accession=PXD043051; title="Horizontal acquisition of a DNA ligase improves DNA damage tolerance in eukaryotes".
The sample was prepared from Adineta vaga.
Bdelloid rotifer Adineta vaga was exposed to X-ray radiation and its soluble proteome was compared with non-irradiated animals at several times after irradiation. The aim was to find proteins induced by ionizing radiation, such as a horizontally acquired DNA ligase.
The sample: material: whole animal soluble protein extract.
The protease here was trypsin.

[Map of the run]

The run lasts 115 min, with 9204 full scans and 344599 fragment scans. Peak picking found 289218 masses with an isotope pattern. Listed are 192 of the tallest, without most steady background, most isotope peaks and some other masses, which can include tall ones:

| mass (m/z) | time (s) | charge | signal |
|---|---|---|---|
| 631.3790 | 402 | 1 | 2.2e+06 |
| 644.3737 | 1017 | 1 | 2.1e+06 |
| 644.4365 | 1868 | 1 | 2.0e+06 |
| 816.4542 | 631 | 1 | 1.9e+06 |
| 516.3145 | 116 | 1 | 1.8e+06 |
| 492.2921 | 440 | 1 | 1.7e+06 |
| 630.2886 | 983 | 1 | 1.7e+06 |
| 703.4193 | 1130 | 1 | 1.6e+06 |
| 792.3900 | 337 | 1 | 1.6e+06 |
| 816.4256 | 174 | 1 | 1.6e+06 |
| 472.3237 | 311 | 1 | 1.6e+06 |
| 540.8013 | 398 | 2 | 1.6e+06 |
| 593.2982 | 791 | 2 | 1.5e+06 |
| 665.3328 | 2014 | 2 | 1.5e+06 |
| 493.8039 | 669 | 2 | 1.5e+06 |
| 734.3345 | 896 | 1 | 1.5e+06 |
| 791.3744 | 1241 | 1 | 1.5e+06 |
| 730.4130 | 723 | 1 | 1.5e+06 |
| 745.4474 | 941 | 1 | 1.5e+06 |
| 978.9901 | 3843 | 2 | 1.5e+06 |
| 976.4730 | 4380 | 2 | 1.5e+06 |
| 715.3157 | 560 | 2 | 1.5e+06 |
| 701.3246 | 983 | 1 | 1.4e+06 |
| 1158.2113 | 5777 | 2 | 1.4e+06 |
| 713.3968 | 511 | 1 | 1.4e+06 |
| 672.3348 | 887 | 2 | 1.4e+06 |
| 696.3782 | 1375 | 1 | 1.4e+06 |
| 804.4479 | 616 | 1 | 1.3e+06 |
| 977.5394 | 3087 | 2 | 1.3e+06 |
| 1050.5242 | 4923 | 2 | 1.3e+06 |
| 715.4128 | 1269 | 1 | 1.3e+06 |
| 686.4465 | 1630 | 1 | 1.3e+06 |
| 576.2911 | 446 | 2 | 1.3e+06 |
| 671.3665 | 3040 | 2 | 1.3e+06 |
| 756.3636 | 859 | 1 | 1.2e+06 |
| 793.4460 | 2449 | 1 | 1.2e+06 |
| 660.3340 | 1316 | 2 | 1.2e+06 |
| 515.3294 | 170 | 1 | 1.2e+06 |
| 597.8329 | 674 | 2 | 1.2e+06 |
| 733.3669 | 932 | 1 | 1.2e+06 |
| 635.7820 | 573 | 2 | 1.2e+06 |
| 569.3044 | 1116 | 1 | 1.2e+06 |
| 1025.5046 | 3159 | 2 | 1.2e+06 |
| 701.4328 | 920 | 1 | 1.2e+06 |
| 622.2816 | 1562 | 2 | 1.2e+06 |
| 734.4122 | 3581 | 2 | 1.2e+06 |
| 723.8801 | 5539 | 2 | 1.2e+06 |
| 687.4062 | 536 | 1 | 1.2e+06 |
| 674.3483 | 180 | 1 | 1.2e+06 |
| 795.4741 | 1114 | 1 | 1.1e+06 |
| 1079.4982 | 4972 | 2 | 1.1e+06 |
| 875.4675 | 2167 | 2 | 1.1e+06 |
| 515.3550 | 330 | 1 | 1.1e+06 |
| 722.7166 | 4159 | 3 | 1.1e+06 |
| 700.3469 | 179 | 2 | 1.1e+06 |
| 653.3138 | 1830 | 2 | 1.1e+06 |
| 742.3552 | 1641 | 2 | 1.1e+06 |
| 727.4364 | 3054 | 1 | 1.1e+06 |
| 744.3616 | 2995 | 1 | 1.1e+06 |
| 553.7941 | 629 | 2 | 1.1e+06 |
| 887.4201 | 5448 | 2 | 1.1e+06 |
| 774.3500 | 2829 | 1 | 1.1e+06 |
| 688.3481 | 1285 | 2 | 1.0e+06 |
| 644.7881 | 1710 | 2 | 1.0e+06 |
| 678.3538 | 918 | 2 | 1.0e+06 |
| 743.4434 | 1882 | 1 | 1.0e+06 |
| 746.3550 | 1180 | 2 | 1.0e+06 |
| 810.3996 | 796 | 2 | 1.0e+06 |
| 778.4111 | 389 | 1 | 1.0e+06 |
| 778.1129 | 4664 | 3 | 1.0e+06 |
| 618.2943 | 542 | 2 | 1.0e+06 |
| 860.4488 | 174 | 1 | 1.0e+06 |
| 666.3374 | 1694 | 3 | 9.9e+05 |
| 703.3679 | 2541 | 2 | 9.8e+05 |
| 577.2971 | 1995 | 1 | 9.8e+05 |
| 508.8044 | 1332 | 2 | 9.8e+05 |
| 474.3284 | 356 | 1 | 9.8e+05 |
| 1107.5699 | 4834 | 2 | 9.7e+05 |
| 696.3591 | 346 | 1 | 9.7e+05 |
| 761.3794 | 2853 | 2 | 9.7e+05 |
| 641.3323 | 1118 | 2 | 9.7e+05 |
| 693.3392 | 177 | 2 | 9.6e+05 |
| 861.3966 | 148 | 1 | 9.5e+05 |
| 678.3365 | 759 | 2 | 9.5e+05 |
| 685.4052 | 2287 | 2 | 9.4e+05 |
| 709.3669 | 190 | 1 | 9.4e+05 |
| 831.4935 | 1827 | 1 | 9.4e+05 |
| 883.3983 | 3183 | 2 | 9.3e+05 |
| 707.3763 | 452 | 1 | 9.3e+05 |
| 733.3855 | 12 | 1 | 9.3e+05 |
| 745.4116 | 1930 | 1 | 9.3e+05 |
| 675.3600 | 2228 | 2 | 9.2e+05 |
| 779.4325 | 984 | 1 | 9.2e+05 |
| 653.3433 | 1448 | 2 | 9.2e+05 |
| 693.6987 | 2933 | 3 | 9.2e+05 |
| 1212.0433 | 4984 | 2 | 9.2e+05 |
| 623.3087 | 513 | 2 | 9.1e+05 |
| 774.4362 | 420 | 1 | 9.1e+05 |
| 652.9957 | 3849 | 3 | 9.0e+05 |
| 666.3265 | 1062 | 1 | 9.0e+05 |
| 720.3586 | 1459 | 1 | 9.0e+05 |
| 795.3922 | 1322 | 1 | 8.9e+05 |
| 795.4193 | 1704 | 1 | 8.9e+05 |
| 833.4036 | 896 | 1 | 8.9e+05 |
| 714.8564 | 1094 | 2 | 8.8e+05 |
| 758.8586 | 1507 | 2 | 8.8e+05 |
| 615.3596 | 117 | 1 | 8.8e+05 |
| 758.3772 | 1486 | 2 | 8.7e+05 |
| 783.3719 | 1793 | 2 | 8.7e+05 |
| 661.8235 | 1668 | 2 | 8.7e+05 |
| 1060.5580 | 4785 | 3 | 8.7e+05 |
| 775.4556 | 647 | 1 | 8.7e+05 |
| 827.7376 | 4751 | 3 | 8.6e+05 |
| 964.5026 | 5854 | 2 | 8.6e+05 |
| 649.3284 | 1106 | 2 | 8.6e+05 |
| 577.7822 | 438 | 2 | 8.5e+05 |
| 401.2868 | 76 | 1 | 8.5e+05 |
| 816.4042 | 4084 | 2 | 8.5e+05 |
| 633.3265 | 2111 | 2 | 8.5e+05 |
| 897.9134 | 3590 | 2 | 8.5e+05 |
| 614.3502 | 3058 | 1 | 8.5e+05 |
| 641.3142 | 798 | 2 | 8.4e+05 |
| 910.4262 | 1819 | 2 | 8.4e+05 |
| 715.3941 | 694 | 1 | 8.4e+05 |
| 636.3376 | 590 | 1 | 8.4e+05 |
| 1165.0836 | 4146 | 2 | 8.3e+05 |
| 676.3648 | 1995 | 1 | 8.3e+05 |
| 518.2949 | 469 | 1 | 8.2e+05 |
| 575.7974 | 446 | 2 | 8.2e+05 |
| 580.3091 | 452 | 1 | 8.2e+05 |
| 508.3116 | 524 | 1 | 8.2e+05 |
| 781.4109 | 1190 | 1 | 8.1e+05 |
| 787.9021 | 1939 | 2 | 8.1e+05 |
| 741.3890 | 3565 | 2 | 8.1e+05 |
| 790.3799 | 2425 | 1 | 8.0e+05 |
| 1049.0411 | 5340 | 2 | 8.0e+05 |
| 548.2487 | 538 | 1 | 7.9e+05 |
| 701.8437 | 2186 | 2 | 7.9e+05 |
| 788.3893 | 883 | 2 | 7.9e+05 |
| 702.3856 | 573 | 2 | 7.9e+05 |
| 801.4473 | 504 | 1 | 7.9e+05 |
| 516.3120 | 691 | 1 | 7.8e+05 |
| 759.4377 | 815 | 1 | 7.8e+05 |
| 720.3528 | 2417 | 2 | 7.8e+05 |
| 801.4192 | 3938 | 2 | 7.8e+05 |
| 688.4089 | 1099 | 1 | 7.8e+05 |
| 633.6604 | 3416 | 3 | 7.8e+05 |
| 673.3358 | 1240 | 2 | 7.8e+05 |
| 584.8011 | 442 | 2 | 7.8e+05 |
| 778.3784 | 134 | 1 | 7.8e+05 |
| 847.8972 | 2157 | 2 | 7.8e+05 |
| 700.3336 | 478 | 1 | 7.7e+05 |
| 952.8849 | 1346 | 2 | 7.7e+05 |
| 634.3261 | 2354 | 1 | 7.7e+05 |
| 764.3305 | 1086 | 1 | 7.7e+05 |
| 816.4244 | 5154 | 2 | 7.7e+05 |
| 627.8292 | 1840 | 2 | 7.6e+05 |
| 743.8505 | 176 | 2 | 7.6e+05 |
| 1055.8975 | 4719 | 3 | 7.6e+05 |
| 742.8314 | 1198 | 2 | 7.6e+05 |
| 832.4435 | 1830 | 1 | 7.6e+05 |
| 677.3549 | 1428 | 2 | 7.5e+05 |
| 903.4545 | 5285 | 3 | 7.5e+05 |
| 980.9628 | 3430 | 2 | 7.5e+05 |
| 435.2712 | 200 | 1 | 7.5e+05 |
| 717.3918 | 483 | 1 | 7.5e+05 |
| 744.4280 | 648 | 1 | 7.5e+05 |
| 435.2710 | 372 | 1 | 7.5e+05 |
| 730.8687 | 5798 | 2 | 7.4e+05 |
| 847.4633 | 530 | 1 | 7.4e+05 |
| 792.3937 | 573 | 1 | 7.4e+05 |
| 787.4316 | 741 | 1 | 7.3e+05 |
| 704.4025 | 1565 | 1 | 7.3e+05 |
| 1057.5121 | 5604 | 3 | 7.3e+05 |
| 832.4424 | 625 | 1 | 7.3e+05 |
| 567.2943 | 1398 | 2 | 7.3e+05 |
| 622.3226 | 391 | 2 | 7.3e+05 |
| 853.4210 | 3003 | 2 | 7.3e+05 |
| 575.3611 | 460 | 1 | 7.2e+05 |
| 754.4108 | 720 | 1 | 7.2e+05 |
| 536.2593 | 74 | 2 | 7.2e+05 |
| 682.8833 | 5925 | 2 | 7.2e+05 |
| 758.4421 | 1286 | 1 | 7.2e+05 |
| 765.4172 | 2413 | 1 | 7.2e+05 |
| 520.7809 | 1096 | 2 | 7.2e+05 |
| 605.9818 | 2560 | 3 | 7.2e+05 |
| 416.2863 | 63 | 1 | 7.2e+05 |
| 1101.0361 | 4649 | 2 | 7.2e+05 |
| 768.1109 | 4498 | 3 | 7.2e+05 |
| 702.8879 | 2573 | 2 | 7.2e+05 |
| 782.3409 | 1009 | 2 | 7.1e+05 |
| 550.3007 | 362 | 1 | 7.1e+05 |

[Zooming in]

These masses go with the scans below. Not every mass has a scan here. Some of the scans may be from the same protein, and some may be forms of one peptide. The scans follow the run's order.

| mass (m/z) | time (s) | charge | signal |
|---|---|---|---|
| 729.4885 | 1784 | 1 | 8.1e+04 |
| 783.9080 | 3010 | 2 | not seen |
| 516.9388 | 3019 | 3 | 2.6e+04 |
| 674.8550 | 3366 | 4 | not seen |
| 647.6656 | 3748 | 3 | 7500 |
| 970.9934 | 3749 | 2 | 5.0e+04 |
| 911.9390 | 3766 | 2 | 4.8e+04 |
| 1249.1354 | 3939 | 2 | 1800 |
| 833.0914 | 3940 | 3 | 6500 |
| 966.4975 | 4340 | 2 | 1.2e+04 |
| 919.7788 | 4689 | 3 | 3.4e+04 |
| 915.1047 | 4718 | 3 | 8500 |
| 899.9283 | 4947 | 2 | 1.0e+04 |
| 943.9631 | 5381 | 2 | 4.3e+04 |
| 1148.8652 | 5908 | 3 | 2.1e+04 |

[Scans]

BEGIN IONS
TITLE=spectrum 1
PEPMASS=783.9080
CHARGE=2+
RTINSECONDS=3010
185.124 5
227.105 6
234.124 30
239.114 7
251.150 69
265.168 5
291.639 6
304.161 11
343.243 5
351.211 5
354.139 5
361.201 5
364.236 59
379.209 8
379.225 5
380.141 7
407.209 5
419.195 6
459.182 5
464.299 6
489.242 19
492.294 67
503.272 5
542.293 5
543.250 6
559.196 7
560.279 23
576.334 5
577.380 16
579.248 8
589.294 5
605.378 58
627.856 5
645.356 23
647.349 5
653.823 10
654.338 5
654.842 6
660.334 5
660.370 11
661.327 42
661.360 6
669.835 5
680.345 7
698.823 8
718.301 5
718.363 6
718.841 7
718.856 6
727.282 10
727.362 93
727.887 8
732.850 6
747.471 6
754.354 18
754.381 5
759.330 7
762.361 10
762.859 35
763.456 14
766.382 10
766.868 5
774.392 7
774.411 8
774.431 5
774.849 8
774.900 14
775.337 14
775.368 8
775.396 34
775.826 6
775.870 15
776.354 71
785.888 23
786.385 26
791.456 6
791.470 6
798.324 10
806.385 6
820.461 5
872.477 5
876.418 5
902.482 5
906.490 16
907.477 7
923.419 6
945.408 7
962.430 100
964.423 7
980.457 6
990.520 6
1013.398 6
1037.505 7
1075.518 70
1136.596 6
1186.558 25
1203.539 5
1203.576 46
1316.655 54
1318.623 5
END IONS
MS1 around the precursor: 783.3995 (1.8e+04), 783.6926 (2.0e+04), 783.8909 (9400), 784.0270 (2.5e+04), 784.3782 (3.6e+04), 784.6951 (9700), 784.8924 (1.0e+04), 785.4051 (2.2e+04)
Peptide candidates:
#1 IHLQLWDTAGQER (0.80)
#2 IHLQIWDTAGQER (0.15)
The I/L forms fit the peaks equally well.
Peak assignments, taking the likeliest candidate: 251.150 (b2+), 304.161 (y2+), 364.236 (b3+), 379.209 (internal HLQ), 464.299 (a4+), 489.242 (y4+), 492.294 (b4+), 543.250 (y5-NH3+), 560.279 (y5+), 577.380 (a5+), 605.378 (b5+), 661.327 (y6+), 718.363 (y12-H2O++), 718.856 (y12-NH3++), 727.362 (y12++), 759.330 (y7-NH3+), 774.431 (b6-NH3+), 774.900 (precursor-H2O++), 775.396 (precursor-NH3++), 776.354 (y7+), 791.456 (b6+), 906.490 (b7+), 945.408 (y8-NH3+), 962.430 (y8+), 1075.518 (y9+), 1186.558 (y10-NH3+), 1203.576 (y10+), 1316.655 (y11+)

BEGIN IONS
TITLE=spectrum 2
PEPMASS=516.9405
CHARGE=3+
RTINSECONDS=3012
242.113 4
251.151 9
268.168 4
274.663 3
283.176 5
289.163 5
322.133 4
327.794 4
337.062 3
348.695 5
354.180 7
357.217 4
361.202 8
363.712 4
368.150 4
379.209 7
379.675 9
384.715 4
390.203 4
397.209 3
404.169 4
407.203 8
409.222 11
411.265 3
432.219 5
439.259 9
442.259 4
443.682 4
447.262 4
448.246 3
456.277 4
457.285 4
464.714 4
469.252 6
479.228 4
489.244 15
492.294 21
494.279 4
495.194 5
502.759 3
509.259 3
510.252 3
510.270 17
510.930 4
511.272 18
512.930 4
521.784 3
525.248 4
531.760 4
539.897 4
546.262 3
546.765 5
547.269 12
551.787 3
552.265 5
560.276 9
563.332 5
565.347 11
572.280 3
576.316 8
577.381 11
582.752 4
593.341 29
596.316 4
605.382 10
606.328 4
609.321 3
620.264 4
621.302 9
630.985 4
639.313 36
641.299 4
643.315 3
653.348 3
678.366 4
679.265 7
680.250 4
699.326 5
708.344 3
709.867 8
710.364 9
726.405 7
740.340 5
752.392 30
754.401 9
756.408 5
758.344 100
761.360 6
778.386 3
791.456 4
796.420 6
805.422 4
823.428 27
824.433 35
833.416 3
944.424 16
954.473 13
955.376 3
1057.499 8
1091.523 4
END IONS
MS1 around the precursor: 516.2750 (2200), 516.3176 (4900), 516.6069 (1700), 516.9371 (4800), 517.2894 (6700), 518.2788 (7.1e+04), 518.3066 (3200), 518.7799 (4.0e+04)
Peptide candidates:
#1 IHLQLWDT(-h2o)AGQER (0.55)
#2 IHLQIWDT(-h2o)AGQER (0.25)
#3 IHLQLWD(-h2o)TAGQER (0.10)
Peak assignments, taking the likeliest candidate: 251.151 (b2+), 379.209 (internal HLQ), 379.675 (y7++), 432.219 (y3+), 489.244 (y4+), 492.294 (b4+), 510.930 (precursor-H2O+++), 521.784 (b9-H2O++), 560.276 (y5+), 577.381 (a5+), 605.382 (b5+), 643.315 (y6+), 740.340 (y7-H2O+), 758.344 (y7+), 791.456 (b6+), 944.424 (y8+), 1057.499 (y9+)

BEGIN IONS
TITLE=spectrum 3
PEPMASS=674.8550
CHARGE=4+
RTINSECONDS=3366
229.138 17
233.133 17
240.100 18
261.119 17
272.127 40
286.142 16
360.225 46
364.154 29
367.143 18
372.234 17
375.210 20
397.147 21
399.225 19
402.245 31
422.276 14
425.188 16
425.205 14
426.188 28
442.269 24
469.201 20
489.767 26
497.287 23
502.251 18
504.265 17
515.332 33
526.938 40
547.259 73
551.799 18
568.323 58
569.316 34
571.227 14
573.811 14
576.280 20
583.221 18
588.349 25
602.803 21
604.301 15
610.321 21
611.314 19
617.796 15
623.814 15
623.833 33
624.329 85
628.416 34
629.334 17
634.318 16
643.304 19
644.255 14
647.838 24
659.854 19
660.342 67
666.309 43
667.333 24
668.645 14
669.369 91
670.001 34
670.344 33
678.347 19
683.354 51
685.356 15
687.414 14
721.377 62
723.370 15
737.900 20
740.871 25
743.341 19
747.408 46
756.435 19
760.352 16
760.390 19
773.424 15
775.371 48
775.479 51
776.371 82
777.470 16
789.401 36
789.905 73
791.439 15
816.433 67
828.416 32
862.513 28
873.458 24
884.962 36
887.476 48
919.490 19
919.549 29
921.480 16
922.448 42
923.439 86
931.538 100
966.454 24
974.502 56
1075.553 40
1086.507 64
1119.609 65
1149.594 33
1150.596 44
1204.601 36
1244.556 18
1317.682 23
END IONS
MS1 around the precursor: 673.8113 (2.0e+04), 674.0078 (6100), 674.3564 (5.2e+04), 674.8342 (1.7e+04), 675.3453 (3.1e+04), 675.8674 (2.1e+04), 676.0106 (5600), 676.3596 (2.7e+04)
Peptide candidates:
#1 GKE(me)LADKYSLPYIETSAFTAHNVK (0.55)
#2 GK(me)ELADKYSLPYIETSAFTAHNVK (0.20)
#3 GKELAD(me)KYSLPYIETSAFTAHNVK (0.15)
Too few site-determining ions to place the modification firmly.
Peak assignments, taking the likeliest candidate: 360.225 (y3+), 442.269 (b4+), 497.287 (y4+), 551.799 (b10-NH3++), 568.323 (y5+), 602.803 (y11++), 604.301 (internal PYIET), 610.321 (b6-H2O+), 611.314 (b6-NH3+), 669.369 (y6+), 670.344 (precursor-H2O++++), 737.900 (b13-H2O++), 740.871 (y13++), 756.435 (b7+), 789.401 (y14++), 816.433 (y7+), 887.476 (y8+), 919.490 (b8+), 974.502 (y9+), 1075.553 (y10+), 1119.609 (b10+), 1204.601 (y11+), 1317.682 (y12+)

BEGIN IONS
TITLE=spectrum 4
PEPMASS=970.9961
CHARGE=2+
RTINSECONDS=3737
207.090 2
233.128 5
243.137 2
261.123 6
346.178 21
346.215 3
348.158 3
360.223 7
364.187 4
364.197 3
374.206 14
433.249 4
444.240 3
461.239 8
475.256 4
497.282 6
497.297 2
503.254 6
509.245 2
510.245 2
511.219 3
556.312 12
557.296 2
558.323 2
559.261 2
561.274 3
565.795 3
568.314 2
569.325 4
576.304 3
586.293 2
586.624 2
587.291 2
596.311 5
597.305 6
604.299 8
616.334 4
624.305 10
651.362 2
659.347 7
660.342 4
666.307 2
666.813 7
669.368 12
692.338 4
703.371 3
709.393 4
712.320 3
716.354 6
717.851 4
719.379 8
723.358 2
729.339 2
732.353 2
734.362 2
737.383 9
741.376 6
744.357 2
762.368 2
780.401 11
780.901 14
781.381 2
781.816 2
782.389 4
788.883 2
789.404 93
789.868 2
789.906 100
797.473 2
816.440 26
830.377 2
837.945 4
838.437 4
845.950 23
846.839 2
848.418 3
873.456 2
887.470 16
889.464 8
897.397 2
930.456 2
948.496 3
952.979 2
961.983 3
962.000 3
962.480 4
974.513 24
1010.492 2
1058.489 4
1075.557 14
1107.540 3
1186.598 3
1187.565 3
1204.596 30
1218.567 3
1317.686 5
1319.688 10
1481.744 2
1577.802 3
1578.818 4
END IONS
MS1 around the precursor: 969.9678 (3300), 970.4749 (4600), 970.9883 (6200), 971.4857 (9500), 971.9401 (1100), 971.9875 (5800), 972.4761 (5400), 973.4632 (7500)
Peptide candidates:
#1 YSLPYIETSAFTAHNVK (0.99)
Peak assignments: 233.128 (internal PY-CO), 243.137 (internal IE), 261.123 (internal PY), 346.178 (b3-H2O+), 360.223 (y3+), 364.187 (b3+), 374.206 (internal LPY), 444.240 (y8++), 461.239 (b4+), 497.282 (y4+), 503.254 (internal PYIE), 568.314 (y5+), 596.311 (a5+), 604.299 (internal PYIET), 624.305 (b5+), 651.362 (y6-H2O+), 659.347 (y12++), 669.368 (y6+), 709.393 (a6+), 719.379 (b6-H2O+), 732.353 (y13-NH3++), 737.383 (b6+), 780.401 (y14-H2O++), 780.901 (y14-NH3++), 782.389 (b14-H2O++), 789.404 (y14++), 789.906 (y14++ iso1), 816.440 (y7+), 845.950 (y15++), 848.418 (b15++), 887.470 (y8+), 889.464 (y16++), 961.983 (precursor-H2O++), 962.480 (precursor-NH3++), 974.513 (y9+), 1075.557 (y10+), 1107.540 (b10-H2O+), 1186.598 (y11-H2O+), 1187.565 (y11-NH3+), 1204.596 (y11+), 1317.686 (y12+), 1577.802 (y14+), 1578.818 (y14+ iso1)

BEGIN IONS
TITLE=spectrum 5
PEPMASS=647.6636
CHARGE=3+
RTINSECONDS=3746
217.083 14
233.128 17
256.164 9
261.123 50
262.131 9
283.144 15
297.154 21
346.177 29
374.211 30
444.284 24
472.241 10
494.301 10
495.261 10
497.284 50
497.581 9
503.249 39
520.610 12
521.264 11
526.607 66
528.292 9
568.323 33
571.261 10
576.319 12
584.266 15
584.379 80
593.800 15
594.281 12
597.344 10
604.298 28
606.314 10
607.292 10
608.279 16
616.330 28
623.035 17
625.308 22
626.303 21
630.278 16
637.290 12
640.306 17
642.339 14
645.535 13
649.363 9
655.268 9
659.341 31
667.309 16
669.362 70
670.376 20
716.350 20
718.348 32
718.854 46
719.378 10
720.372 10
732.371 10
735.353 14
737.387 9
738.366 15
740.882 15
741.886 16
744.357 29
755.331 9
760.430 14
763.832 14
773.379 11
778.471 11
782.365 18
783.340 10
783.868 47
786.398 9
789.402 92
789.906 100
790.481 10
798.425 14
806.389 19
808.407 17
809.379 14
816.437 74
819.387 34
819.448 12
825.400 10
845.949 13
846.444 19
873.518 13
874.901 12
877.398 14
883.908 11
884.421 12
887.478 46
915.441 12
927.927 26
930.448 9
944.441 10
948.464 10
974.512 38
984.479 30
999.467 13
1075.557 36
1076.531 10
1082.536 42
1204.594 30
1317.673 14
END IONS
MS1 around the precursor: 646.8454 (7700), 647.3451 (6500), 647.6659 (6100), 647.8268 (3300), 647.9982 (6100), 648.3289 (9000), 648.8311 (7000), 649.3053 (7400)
Same neutral mass as scan 4, in a different charge state and at about the same time. Shared peaks include that scan's y8+, y9+, y10+, y11+, y12+, y12++, y14++ and y15++.
Peptide candidates:
#1 YSLPYIETSAFTAHNVK (0.99)
Peak assignments: 346.177 (b3-H2O+), 374.211 (internal LPY), 497.284 (y4+), 503.249 (internal PYIE), 526.607 (y14+++), 568.323 (y5+), 593.800 (y11-H2O++), 594.281 (y11-NH3++), 604.298 (internal PYIET), 659.341 (y12++), 669.362 (y6+), 719.378 (b6-H2O+), 732.371 (y13-NH3++), 737.387 (b6+), 740.882 (y13++), 782.365 (b14-H2O++), 789.402 (y14++), 789.906 (y14++ iso1), 798.425 (y7-H2O+), 816.437 (y7+), 845.949 (y15++), 846.444 (y15++ iso1), 887.478 (y8+), 974.512 (y9+), 1075.557 (y10+), 1204.594 (y11+), 1317.673 (y12+)

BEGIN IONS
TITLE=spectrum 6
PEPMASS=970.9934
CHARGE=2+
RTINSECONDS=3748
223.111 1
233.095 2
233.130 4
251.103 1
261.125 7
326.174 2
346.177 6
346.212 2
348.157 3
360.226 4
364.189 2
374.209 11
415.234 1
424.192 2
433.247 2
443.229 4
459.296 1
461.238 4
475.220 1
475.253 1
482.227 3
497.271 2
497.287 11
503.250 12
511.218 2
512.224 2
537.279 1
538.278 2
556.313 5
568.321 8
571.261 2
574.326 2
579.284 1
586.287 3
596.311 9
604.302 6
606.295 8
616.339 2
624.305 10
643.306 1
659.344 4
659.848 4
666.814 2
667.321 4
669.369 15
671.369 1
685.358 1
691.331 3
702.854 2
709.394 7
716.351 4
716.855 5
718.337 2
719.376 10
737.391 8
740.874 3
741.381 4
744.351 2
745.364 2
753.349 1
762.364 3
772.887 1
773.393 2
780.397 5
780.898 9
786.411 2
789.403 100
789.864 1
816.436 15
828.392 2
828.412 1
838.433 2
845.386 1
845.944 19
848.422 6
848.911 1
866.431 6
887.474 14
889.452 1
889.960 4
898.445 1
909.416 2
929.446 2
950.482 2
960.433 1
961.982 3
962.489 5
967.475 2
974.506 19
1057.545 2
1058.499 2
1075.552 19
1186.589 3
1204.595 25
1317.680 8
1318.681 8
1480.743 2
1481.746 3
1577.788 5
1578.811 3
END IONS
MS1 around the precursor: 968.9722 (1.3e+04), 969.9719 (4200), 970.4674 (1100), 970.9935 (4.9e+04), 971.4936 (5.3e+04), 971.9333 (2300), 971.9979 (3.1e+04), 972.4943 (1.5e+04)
The same neutral mass as scan 5, in a different charge state and at about the same time. Shared peaks include that scan's y9+, y10+, y11+, y12+, y12++, y13++, y14++ and y15++.
Peptide candidates:
#1 YSLPYIETSAFTAHNVK (0.99)
Peak assignments: 223.111 (a2+), 233.095 (b2-H2O+), 233.130 (internal PY-CO), 251.103 (b2+), 261.125 (internal PY), 346.177 (b3-H2O+), 360.226 (y3+), 364.189 (b3+), 374.209 (internal LPY), 424.192 (internal TAHN), 433.247 (a4+), 443.229 (b4-H2O+), 461.238 (b4+), 497.287 (y4+), 503.250 (internal PYIE), 538.278 (y10++), 568.321 (y5+), 596.311 (a5+), 604.302 (internal PYIET), 606.295 (b5-H2O+), 624.305 (b5+), 659.344 (y12++), 659.848 (y12++ iso1), 669.369 (y6+), 691.331 (internal PYIETS), 709.394 (a6+), 719.376 (b6-H2O+), 737.391 (b6+), 740.874 (y13++), 741.381 (y13++ iso1), 780.397 (y14-H2O++), 780.898 (y14-NH3++), 789.403 (y14++), 816.436 (y7+), 838.433 (a7+), 845.944 (y15++), 848.422 (b7-H2O+), 866.431 (b7+), 887.474 (y8+), 889.452 (y16++), 961.982 (precursor-H2O++), 962.489 (precursor-NH3++), 967.475 (b8+), 974.506 (y9+), 1057.545 (y10-H2O+), 1075.552 (y10+), 1186.589 (y11-H2O+), 1204.595 (y11+), 1317.680 (y12+), 1318.681 (y12+ iso1), 1480.743 (y13+), 1481.746 (y13+ iso1), 1577.788 (y14+)

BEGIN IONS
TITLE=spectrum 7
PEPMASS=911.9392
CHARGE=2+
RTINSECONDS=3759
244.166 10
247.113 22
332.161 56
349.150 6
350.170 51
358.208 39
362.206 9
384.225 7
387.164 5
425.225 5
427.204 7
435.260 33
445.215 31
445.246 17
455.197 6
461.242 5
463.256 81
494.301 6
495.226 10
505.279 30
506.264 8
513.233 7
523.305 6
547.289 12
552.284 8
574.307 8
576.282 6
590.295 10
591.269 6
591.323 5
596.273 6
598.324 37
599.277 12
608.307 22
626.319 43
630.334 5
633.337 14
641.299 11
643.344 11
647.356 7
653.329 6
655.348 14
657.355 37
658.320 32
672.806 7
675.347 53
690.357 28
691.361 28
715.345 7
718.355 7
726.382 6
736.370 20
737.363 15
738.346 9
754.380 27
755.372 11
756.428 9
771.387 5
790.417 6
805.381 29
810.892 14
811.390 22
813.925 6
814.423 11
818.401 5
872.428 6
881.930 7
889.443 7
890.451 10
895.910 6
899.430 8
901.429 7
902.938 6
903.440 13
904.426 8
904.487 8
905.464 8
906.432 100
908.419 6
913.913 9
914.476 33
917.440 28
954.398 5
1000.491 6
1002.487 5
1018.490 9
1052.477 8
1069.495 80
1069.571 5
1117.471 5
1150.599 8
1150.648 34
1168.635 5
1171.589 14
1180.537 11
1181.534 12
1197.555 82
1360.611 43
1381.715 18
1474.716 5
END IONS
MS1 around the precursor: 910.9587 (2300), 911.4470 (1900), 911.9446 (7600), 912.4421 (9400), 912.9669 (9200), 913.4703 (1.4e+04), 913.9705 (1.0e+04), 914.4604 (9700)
Peptide candidates:
#1 TTFLYQYTDGQFNPK (0.99)
Peak assignments: 244.166 (y2+), 332.161 (b3-H2O+), 350.170 (b3+), 358.208 (y3+), 362.206 (internal TFL), 435.260 (a4+), 445.246 (b4-H2O+), 455.197 (internal YQY), 463.256 (b4+), 505.279 (y4+), 552.284 (internal FLYQ), 598.324 (a5+), 599.277 (y10++), 608.307 (b5-H2O+), 626.319 (b5+), 633.337 (y5+), 690.357 (y6+), 726.382 (a6+), 736.370 (b6-H2O+), 737.363 (y12++), 754.380 (b6+), 805.381 (y7+), 810.892 (y13++), 811.390 (y13++ iso1), 889.443 (a7+), 899.430 (b7-H2O+), 902.938 (precursor-H2O++), 903.440 (precursor-H2O++ iso1), 906.432 (y8+), 917.440 (b7+), 1000.491 (b8-H2O+), 1018.490 (b8+), 1052.477 (y9-NH3+), 1069.495 (y9+), 1180.537 (y10-NH3+), 1181.534 (y10-NH3+ iso1), 1197.555 (y10+), 1360.611 (y11+)

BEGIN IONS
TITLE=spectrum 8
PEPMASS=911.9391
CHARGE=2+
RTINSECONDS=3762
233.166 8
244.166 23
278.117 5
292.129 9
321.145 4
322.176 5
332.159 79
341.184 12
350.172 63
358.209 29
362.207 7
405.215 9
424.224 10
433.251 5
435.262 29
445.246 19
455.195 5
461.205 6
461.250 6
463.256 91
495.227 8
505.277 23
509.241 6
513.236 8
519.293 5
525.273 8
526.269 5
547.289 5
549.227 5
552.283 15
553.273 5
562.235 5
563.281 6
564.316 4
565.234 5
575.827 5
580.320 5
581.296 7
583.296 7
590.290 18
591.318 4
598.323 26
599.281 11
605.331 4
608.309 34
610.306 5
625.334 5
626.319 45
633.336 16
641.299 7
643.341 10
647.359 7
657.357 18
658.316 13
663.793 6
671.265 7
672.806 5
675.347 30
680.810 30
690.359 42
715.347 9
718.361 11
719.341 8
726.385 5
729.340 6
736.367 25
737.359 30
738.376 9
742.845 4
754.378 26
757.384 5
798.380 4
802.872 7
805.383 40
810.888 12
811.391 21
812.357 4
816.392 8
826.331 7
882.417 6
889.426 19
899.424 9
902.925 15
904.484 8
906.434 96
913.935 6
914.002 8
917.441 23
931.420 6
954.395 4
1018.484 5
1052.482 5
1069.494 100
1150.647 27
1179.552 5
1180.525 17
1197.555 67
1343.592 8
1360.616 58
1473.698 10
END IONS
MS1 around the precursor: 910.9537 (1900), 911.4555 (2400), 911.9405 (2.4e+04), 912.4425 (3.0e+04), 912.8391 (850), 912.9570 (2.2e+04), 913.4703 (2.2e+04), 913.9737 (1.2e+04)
Same precursor as scan 7 and at about the same time. Shared peaks include that scan's y7+, y8+, y9+, y10+, y10++, y11+, y12++ and y13++.
Peptide candidates:
#1 TTFLYQYTDGQFNPK (0.99)
Peak assignments: 244.166 (y2+), 292.129 (internal YQ), 322.176 (a3+), 332.159 (b3-H2O+), 341.184 (y3-NH3+), 350.172 (b3+), 358.209 (y3+), 362.207 (internal TFL), 405.215 (internal LYQ), 424.224 (internal FLY), 435.262 (a4+), 445.246 (b4-H2O+), 455.195 (internal YQY), 463.256 (b4+), 505.277 (y4+), 525.273 (internal TFLY), 552.283 (internal FLYQ), 598.323 (a5+), 599.281 (y10++), 608.309 (b5-H2O+), 626.319 (b5+), 633.336 (y5+), 680.810 (y11++), 690.359 (y6+), 726.385 (a6+), 736.367 (b6-H2O+), 737.359 (y12++), 754.378 (b6+), 805.383 (y7+), 810.888 (y13++), 811.391 (y13++ iso1), 899.424 (b7-H2O+), 902.925 (precursor-H2O++), 906.434 (y8+), 917.441 (b7+), 1018.484 (b8+), 1069.494 (y9+), 1179.552 (y10-H2O+), 1180.525 (y10-NH3+), 1197.555 (y10+), 1343.592 (y11-NH3+), 1360.616 (y11+), 1473.698 (y12+)

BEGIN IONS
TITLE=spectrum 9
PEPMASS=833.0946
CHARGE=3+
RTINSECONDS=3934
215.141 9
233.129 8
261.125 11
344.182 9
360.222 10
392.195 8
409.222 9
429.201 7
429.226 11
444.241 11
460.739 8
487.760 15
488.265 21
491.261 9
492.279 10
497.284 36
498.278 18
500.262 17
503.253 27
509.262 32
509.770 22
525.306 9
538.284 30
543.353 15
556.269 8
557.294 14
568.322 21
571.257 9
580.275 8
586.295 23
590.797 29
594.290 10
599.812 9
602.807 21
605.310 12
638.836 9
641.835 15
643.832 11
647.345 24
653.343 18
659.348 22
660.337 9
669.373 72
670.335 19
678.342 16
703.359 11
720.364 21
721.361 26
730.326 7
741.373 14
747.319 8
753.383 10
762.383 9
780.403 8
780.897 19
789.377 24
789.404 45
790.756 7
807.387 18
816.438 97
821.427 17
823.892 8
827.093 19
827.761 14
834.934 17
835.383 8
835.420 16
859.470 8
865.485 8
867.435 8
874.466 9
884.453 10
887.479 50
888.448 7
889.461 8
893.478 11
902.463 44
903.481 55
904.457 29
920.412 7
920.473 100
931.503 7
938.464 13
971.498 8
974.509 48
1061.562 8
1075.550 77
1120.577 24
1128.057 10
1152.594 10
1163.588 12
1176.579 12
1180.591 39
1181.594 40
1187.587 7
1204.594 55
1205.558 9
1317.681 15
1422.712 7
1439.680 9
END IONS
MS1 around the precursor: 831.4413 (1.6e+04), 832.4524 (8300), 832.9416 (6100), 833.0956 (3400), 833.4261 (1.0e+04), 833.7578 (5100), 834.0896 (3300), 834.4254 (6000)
Relative to scan 4, the neutral mass is about 556.28 Da heavier. The peaks in common include scan 4's y8++, y9+, y10+, y11+, y12+, y12++, y14++ and y16++. Shifted by that mass: scan 4's b3+ to 920.473 (b8+ here), b5+ to 1180.591 (b10+ here).
Peptide candidates:
#1 ELADKYSLPYIETSAFTAHNVK (0.99)
Peak assignments: 215.141 (a2+), 233.129 (internal PY-CO), 261.125 (internal PY), 344.182 (internal IET), 360.222 (y3+), 429.201 (b4+), 444.241 (y8++), 460.739 (b8++), 487.760 (y9++), 492.279 (internal KYSL), 497.284 (y4+), 500.262 (b9-H2O++), 503.253 (internal PYIE), 509.262 (b9++), 538.284 (y10++), 557.294 (b5+), 568.322 (y5+), 590.797 (b10++), 594.290 (y11-NH3++), 602.807 (y11++), 638.836 (b11-NH3++), 647.345 (b11++), 659.348 (y12++), 669.373 (y6+), 703.359 (b12-NH3++), 720.364 (b6+), 753.383 (b13-H2O++), 762.383 (b13++), 780.403 (y14-H2O++), 780.897 (y14-NH3++), 789.377 (b7-H2O+), 789.404 (y14++), 807.387 (b7+), 816.438 (y7+), 827.093 (precursor-H2O+++), 887.479 (y8+), 889.461 (y16++), 902.463 (b8-H2O+), 920.473 (b8+), 974.509 (y9+), 1075.550 (y10+), 1128.057 (y20++), 1152.594 (a10+), 1180.591 (b10+), 1181.594 (b10+ iso1), 1187.587 (y11-NH3+), 1204.594 (y11+), 1317.681 (y12+), 1422.712 (b12+)

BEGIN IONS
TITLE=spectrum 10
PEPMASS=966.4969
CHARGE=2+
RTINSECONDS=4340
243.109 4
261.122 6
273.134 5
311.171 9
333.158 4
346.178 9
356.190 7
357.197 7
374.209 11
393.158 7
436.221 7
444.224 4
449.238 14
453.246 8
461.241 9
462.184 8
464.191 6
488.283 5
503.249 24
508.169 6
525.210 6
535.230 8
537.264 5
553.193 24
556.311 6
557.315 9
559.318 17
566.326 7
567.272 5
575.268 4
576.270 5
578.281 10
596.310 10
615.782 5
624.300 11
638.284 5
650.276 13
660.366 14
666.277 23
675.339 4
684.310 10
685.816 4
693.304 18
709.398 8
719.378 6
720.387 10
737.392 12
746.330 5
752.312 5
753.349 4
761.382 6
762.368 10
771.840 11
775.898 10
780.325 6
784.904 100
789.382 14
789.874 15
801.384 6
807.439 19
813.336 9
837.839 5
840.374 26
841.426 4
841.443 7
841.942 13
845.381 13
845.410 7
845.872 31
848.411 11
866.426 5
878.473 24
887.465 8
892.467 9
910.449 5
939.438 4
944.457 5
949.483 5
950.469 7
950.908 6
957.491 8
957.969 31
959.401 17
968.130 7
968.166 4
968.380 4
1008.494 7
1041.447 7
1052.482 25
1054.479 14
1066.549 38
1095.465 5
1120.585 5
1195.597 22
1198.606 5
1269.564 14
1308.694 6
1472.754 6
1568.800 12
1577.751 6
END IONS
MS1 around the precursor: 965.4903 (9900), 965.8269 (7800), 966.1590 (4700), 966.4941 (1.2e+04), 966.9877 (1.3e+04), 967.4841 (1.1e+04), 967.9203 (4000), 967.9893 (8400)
Peptide candidates:
#1 YSLPYIETSAFTAQNVK (0.99)
Peak assignments: 346.178 (b3-H2O+), 374.209 (internal LPY), 461.241 (b4+), 488.283 (y4+), 503.249 (internal PYIE), 559.318 (y5+), 596.310 (a5+), 624.300 (b5+), 660.366 (y6+), 719.378 (b6-H2O+), 737.392 (b6+), 775.898 (y14-H2O++), 784.904 (y14++), 807.439 (y7+), 841.443 (y15++), 841.942 (y15++ iso1), 848.411 (b7-H2O+), 866.426 (b7+), 878.473 (y8+), 949.483 (b8-H2O+), 957.491 (precursor-H2O++), 957.969 (precursor-NH3++), 1066.549 (y10+), 1195.597 (y11+), 1308.694 (y12+), 1568.800 (y14+)

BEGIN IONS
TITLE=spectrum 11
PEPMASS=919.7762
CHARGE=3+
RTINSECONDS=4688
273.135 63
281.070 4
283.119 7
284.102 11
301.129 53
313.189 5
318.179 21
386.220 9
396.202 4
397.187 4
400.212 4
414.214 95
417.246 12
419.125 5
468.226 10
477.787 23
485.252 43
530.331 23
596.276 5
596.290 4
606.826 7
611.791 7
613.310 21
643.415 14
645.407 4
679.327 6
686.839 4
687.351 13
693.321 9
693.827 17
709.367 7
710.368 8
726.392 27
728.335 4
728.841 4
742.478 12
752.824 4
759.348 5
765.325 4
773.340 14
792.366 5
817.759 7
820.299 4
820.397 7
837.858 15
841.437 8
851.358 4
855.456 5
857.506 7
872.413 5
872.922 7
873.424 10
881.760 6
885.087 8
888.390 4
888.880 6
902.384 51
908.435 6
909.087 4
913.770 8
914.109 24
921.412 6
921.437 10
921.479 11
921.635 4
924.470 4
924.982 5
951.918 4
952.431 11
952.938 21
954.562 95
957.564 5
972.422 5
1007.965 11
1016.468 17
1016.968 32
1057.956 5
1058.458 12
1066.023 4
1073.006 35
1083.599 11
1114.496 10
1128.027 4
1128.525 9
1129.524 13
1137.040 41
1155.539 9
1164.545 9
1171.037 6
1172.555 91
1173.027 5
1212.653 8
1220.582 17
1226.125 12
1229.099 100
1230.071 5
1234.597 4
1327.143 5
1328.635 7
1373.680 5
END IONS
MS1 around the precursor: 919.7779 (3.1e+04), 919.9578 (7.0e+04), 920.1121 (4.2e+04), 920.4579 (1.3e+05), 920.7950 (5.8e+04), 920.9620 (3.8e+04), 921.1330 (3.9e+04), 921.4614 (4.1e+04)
Peptide candidates: no reliable match

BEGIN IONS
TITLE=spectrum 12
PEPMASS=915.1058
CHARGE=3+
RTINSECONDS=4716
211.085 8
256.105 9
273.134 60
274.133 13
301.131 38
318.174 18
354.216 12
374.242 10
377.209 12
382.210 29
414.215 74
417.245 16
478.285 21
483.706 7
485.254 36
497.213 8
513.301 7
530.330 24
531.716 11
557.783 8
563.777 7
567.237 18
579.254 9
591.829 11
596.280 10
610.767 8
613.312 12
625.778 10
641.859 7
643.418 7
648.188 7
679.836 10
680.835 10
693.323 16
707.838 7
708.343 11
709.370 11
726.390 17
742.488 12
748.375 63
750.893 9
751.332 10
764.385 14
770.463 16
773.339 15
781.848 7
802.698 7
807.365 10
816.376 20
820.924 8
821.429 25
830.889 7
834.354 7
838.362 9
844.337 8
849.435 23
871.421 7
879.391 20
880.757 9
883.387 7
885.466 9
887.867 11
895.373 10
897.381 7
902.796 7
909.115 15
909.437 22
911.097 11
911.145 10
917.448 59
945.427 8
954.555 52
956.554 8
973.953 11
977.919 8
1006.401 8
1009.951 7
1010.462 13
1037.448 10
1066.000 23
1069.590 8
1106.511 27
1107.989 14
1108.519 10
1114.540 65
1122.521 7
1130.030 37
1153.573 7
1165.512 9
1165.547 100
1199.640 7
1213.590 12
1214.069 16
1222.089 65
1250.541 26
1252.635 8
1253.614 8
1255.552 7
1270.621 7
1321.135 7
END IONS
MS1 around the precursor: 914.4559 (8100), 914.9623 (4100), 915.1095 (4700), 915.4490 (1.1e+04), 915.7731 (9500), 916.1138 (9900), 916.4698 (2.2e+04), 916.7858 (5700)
Peptide candidates:
#1 NWLAQLQC(cam)HAYC(cam)EDPDVILVGNK (0.99)
Peak assignments: 273.134 (a2+), 301.131 (b2+), 318.174 (y3+), 414.215 (b3+), 417.245 (y4+), 485.254 (b4+), 513.301 (y5-NH3+), 530.330 (y5+), 596.280 (b5-NH3+), 613.312 (b5+), 643.418 (y6+), 679.836 (y12++), 693.323 (b11++), 709.370 (b6-NH3+), 726.390 (b6+), 742.488 (y7+), 773.339 (b12++), 895.373 (b14++), 909.115 (precursor-H2O+++), 909.437 (precursor-NH3+++), 945.427 (y16++), 954.555 (y9+), 1066.000 (y18++), 1069.590 (y10+), 1130.030 (y19++), 1165.547 (y20++), 1222.089 (y21++)

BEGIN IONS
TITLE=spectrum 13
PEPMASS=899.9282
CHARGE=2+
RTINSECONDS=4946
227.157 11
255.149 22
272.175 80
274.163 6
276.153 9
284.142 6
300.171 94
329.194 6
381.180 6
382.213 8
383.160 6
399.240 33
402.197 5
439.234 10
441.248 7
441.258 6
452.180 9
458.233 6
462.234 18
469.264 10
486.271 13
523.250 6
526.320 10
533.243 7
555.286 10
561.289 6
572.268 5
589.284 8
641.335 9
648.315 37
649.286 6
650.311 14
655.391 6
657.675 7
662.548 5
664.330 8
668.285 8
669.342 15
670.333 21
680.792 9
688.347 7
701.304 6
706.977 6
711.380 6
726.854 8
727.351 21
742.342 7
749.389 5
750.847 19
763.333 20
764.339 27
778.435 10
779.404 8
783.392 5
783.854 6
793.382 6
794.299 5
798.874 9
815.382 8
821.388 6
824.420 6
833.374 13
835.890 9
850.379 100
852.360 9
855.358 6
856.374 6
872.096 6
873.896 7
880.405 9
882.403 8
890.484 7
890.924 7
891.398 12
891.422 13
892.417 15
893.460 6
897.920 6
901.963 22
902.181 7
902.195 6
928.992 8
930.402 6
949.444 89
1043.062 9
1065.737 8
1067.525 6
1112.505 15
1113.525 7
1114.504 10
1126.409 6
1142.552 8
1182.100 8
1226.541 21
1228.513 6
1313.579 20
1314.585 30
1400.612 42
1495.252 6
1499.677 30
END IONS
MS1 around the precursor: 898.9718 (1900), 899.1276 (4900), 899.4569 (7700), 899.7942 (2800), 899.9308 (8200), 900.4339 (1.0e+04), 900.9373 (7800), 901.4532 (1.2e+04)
Peptide candidates:
#1 WIVSSNYVSDWWEK (0.75)
Peak assignments: 272.175 (a2+), 276.153 (y2+), 300.171 (b2+), 399.240 (b3+), 452.180 (internal SSNY), 462.234 (y3+), 486.271 (b4+), 555.286 (b5-H2O+), 648.315 (y4+), 669.342 (b6-H2O+), 763.333 (y5+), 833.374 (b7-NH3+), 850.379 (y6+), 890.924 (precursor-H2O++), 891.422 (precursor-NH3++), 949.444 (y7+), 1112.505 (y8+), 1226.541 (y9+), 1313.579 (y10+), 1314.585 (y10+ iso1), 1400.612 (y11+), 1499.677 (y12+)

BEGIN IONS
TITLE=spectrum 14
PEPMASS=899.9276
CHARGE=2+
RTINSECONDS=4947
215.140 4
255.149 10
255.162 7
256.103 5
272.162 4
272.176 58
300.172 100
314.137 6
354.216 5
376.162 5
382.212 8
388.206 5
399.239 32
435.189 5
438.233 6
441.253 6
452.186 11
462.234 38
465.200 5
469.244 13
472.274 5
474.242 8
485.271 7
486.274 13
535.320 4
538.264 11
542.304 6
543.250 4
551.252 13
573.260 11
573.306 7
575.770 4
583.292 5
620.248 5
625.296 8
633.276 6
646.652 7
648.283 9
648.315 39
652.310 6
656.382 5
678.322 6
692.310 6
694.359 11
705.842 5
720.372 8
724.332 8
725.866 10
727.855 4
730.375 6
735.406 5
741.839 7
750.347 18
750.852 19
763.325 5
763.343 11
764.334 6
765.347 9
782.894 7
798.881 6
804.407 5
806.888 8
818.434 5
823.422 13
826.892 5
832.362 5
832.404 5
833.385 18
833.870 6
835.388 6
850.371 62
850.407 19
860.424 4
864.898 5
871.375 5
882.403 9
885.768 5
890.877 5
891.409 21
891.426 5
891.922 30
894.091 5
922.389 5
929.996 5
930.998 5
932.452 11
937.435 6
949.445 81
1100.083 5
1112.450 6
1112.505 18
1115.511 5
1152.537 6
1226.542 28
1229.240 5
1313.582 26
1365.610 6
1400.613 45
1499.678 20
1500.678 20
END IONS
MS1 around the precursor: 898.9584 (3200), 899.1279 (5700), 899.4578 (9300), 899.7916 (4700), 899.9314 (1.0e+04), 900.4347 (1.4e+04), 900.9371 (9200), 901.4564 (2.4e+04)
Peptide candidates:
#1 WIVSSNYVSDWWEK (0.75)
Peak assignments: 272.176 (a2+), 300.172 (b2+), 399.239 (b3+), 462.234 (y3+), 465.200 (internal YVSD), 486.274 (b4+), 573.306 (b5+), 648.283 (y10-H2O++), 648.315 (y4+), 741.839 (y12-NH3++), 750.347 (y12++), 750.852 (y12++ iso1), 763.343 (y5+), 806.888 (y13++), 832.362 (y6-H2O+), 832.404 (b7-H2O+), 833.385 (b7-NH3+), 850.371 (y6+), 850.407 (b7+), 891.409 (precursor-NH3++), 932.452 (b8-NH3+), 949.445 (y7+), 1112.505 (y8+), 1226.542 (y9+), 1313.582 (y10+), 1400.613 (y11+), 1499.678 (y12+), 1500.678 (y12+ iso1)

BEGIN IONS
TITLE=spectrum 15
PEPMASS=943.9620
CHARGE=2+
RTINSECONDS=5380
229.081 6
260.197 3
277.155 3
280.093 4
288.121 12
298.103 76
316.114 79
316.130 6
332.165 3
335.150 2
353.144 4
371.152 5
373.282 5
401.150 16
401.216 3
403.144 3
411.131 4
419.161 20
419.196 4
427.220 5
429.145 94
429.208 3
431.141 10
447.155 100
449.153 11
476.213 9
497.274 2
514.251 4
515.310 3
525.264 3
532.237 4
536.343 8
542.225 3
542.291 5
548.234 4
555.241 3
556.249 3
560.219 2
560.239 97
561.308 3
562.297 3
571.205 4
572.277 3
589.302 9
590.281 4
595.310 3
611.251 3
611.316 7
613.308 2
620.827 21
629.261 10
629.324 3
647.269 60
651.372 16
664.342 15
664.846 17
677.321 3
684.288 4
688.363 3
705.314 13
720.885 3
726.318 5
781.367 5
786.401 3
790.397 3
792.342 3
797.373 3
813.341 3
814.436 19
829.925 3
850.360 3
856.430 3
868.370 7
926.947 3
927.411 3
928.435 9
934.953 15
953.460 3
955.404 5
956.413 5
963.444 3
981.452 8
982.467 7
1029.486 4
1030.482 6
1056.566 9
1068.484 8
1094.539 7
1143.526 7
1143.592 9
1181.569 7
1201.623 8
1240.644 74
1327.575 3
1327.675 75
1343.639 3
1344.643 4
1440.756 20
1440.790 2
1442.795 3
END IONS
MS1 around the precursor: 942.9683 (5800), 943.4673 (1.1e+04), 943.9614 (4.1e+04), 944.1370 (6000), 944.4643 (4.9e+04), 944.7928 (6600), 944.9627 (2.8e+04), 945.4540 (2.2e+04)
Peptide candidates:
#1 (ac)-GESMISPSIEYDYLIK (0.99)
Peak assignments: 229.081 (b2+), 260.197 (y2+), 277.155 (internal YL), 288.121 (a3+), 298.103 (b3-H2O+), 316.114 (b3+), 332.165 (internal SMI), 373.282 (y3+), 419.161 (a4+), 419.196 (internal SMIS), 427.220 (internal PSIE), 429.145 (b4-H2O+), 447.155 (b4+), 536.343 (y4+), 542.225 (b5-H2O+), 555.241 (internal YDYL), 560.239 (b5+), 571.205 (internal EYDY), 590.281 (internal PSIEY), 620.827 (y10++), 629.261 (b6-H2O+), 647.269 (b6+), 651.372 (y5+), 664.342 (y11++), 664.846 (y11++ iso1), 705.314 (internal PSIEYD), 720.885 (y12++), 726.318 (b7-H2O+), 786.401 (y13++), 813.341 (b8-H2O+), 814.436 (y6+), 829.925 (y14++), 934.953 (precursor-H2O++), 1056.566 (y8+), 1143.592 (y9+), 1240.644 (y10+), 1327.675 (y11+), 1440.756 (y12+)

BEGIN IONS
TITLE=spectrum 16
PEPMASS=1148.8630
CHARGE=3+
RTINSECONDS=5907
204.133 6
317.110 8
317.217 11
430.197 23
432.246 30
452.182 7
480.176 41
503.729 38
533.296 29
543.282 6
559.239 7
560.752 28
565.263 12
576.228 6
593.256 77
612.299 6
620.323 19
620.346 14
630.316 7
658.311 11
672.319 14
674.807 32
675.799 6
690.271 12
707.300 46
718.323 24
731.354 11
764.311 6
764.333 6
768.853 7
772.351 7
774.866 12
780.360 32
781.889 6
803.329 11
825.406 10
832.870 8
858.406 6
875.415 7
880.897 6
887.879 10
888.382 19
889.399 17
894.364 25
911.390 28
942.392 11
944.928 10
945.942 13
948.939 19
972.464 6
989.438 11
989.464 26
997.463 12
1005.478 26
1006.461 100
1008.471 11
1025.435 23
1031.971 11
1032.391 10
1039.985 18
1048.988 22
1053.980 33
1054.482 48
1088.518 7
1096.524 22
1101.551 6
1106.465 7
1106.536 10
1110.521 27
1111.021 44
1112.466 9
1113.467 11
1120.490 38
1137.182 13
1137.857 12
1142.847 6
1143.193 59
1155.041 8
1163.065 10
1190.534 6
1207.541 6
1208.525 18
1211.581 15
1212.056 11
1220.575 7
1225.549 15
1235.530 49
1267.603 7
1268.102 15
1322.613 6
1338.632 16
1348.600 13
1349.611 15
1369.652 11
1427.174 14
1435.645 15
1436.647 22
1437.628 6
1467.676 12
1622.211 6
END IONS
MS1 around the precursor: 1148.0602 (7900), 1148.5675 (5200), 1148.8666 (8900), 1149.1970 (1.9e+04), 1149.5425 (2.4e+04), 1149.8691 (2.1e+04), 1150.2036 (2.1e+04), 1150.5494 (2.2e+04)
Peptide candidates:
#1 SNSEATISSPNYPSLYPSNSEC(cam)YYYIRGPK (0.20)
#2 M(ox)YC(cam)TSSYEQQISHGSEYRLNHENTIPKR (0.15)
Another sequence also explains some of the peaks.
Peak assignments, taking the likeliest candidate: 718.323 (y11++), 772.351 (b8-H2O+), 858.406 (y14-H2O++), 948.939 (y15++), 1005.478 (y16++), 1039.985 (y17-H2O++), 1048.988 (y17++), 1088.518 (y18-H2O++), 1142.847 (precursor-H2O+++), 1143.193 (precursor-NH3+++), 1348.600 (b13+), 1349.611 (b13+ iso1), 1435.645 (b14+), 1436.647 (b14+ iso1)

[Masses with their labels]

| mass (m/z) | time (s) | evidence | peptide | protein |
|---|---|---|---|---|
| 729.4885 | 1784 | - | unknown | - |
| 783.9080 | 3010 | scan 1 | IHLQLWDTAGQER (I or L uncertain) | Small monomeric GTPase (A0A815FP25) |
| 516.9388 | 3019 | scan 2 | IHLQLWDT(-h2o)AGQER (site uncertain) | Small monomeric GTPase (A0A815FP25) |
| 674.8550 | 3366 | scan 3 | GKE(me)LADKYSLPYIETSAFTAHNVK (site uncertain) | Small monomeric GTPase (A0A815FP25) |
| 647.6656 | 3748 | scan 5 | YSLPYIETSAFTAHNVK | Small monomeric GTPase (A0A815FP25) |
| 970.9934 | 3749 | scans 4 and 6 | YSLPYIETSAFTAHNVK | Small monomeric GTPase (A0A815FP25) |
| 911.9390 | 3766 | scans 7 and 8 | TTFLYQYTDGQFNPK | Small monomeric GTPase (A0A815FP25) |
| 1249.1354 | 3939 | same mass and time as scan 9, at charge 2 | ELADKYSLPYIETSAFTAHNVK | Small monomeric GTPase (A0A815FP25) |
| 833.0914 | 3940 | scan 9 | ELADKYSLPYIETSAFTAHNVK | Small monomeric GTPase (A0A815FP25) |
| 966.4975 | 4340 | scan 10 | YSLPYIETSAFTAQNVK | a variant or close relative of Small monomeric GTPase (A0A815FP25) |
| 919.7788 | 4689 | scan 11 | unknown | - |
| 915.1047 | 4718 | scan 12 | NWLAQLQC(cam)HAYC(cam)EDPDVILVGNK | Small monomeric GTPase (A0A815FP25) |
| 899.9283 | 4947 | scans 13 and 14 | WIVSSNYVSDWWEK (uncertain) | - |
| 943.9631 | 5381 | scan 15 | (ac)-GESMISPSIEYDYLIK | a variant or close relative of Small monomeric GTPase (A0A815FP25) |
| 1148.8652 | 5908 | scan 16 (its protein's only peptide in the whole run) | SNSEATISSPNYPSLYPSNSEC(cam)YYYIRGPK (only a guess) | Metalloendopeptidase (A0A818FRB8), if the peptide is right (rests on one peptide) |

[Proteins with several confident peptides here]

- Scans 1, 2, 3, 4, 5, 6, 7, 8, 9, 10, 12 and 15: 8 peptides of Small monomeric GTPase (JYZ213_LOCUS33801, A0A815FP25, Adineta steineri) or of its close relatives.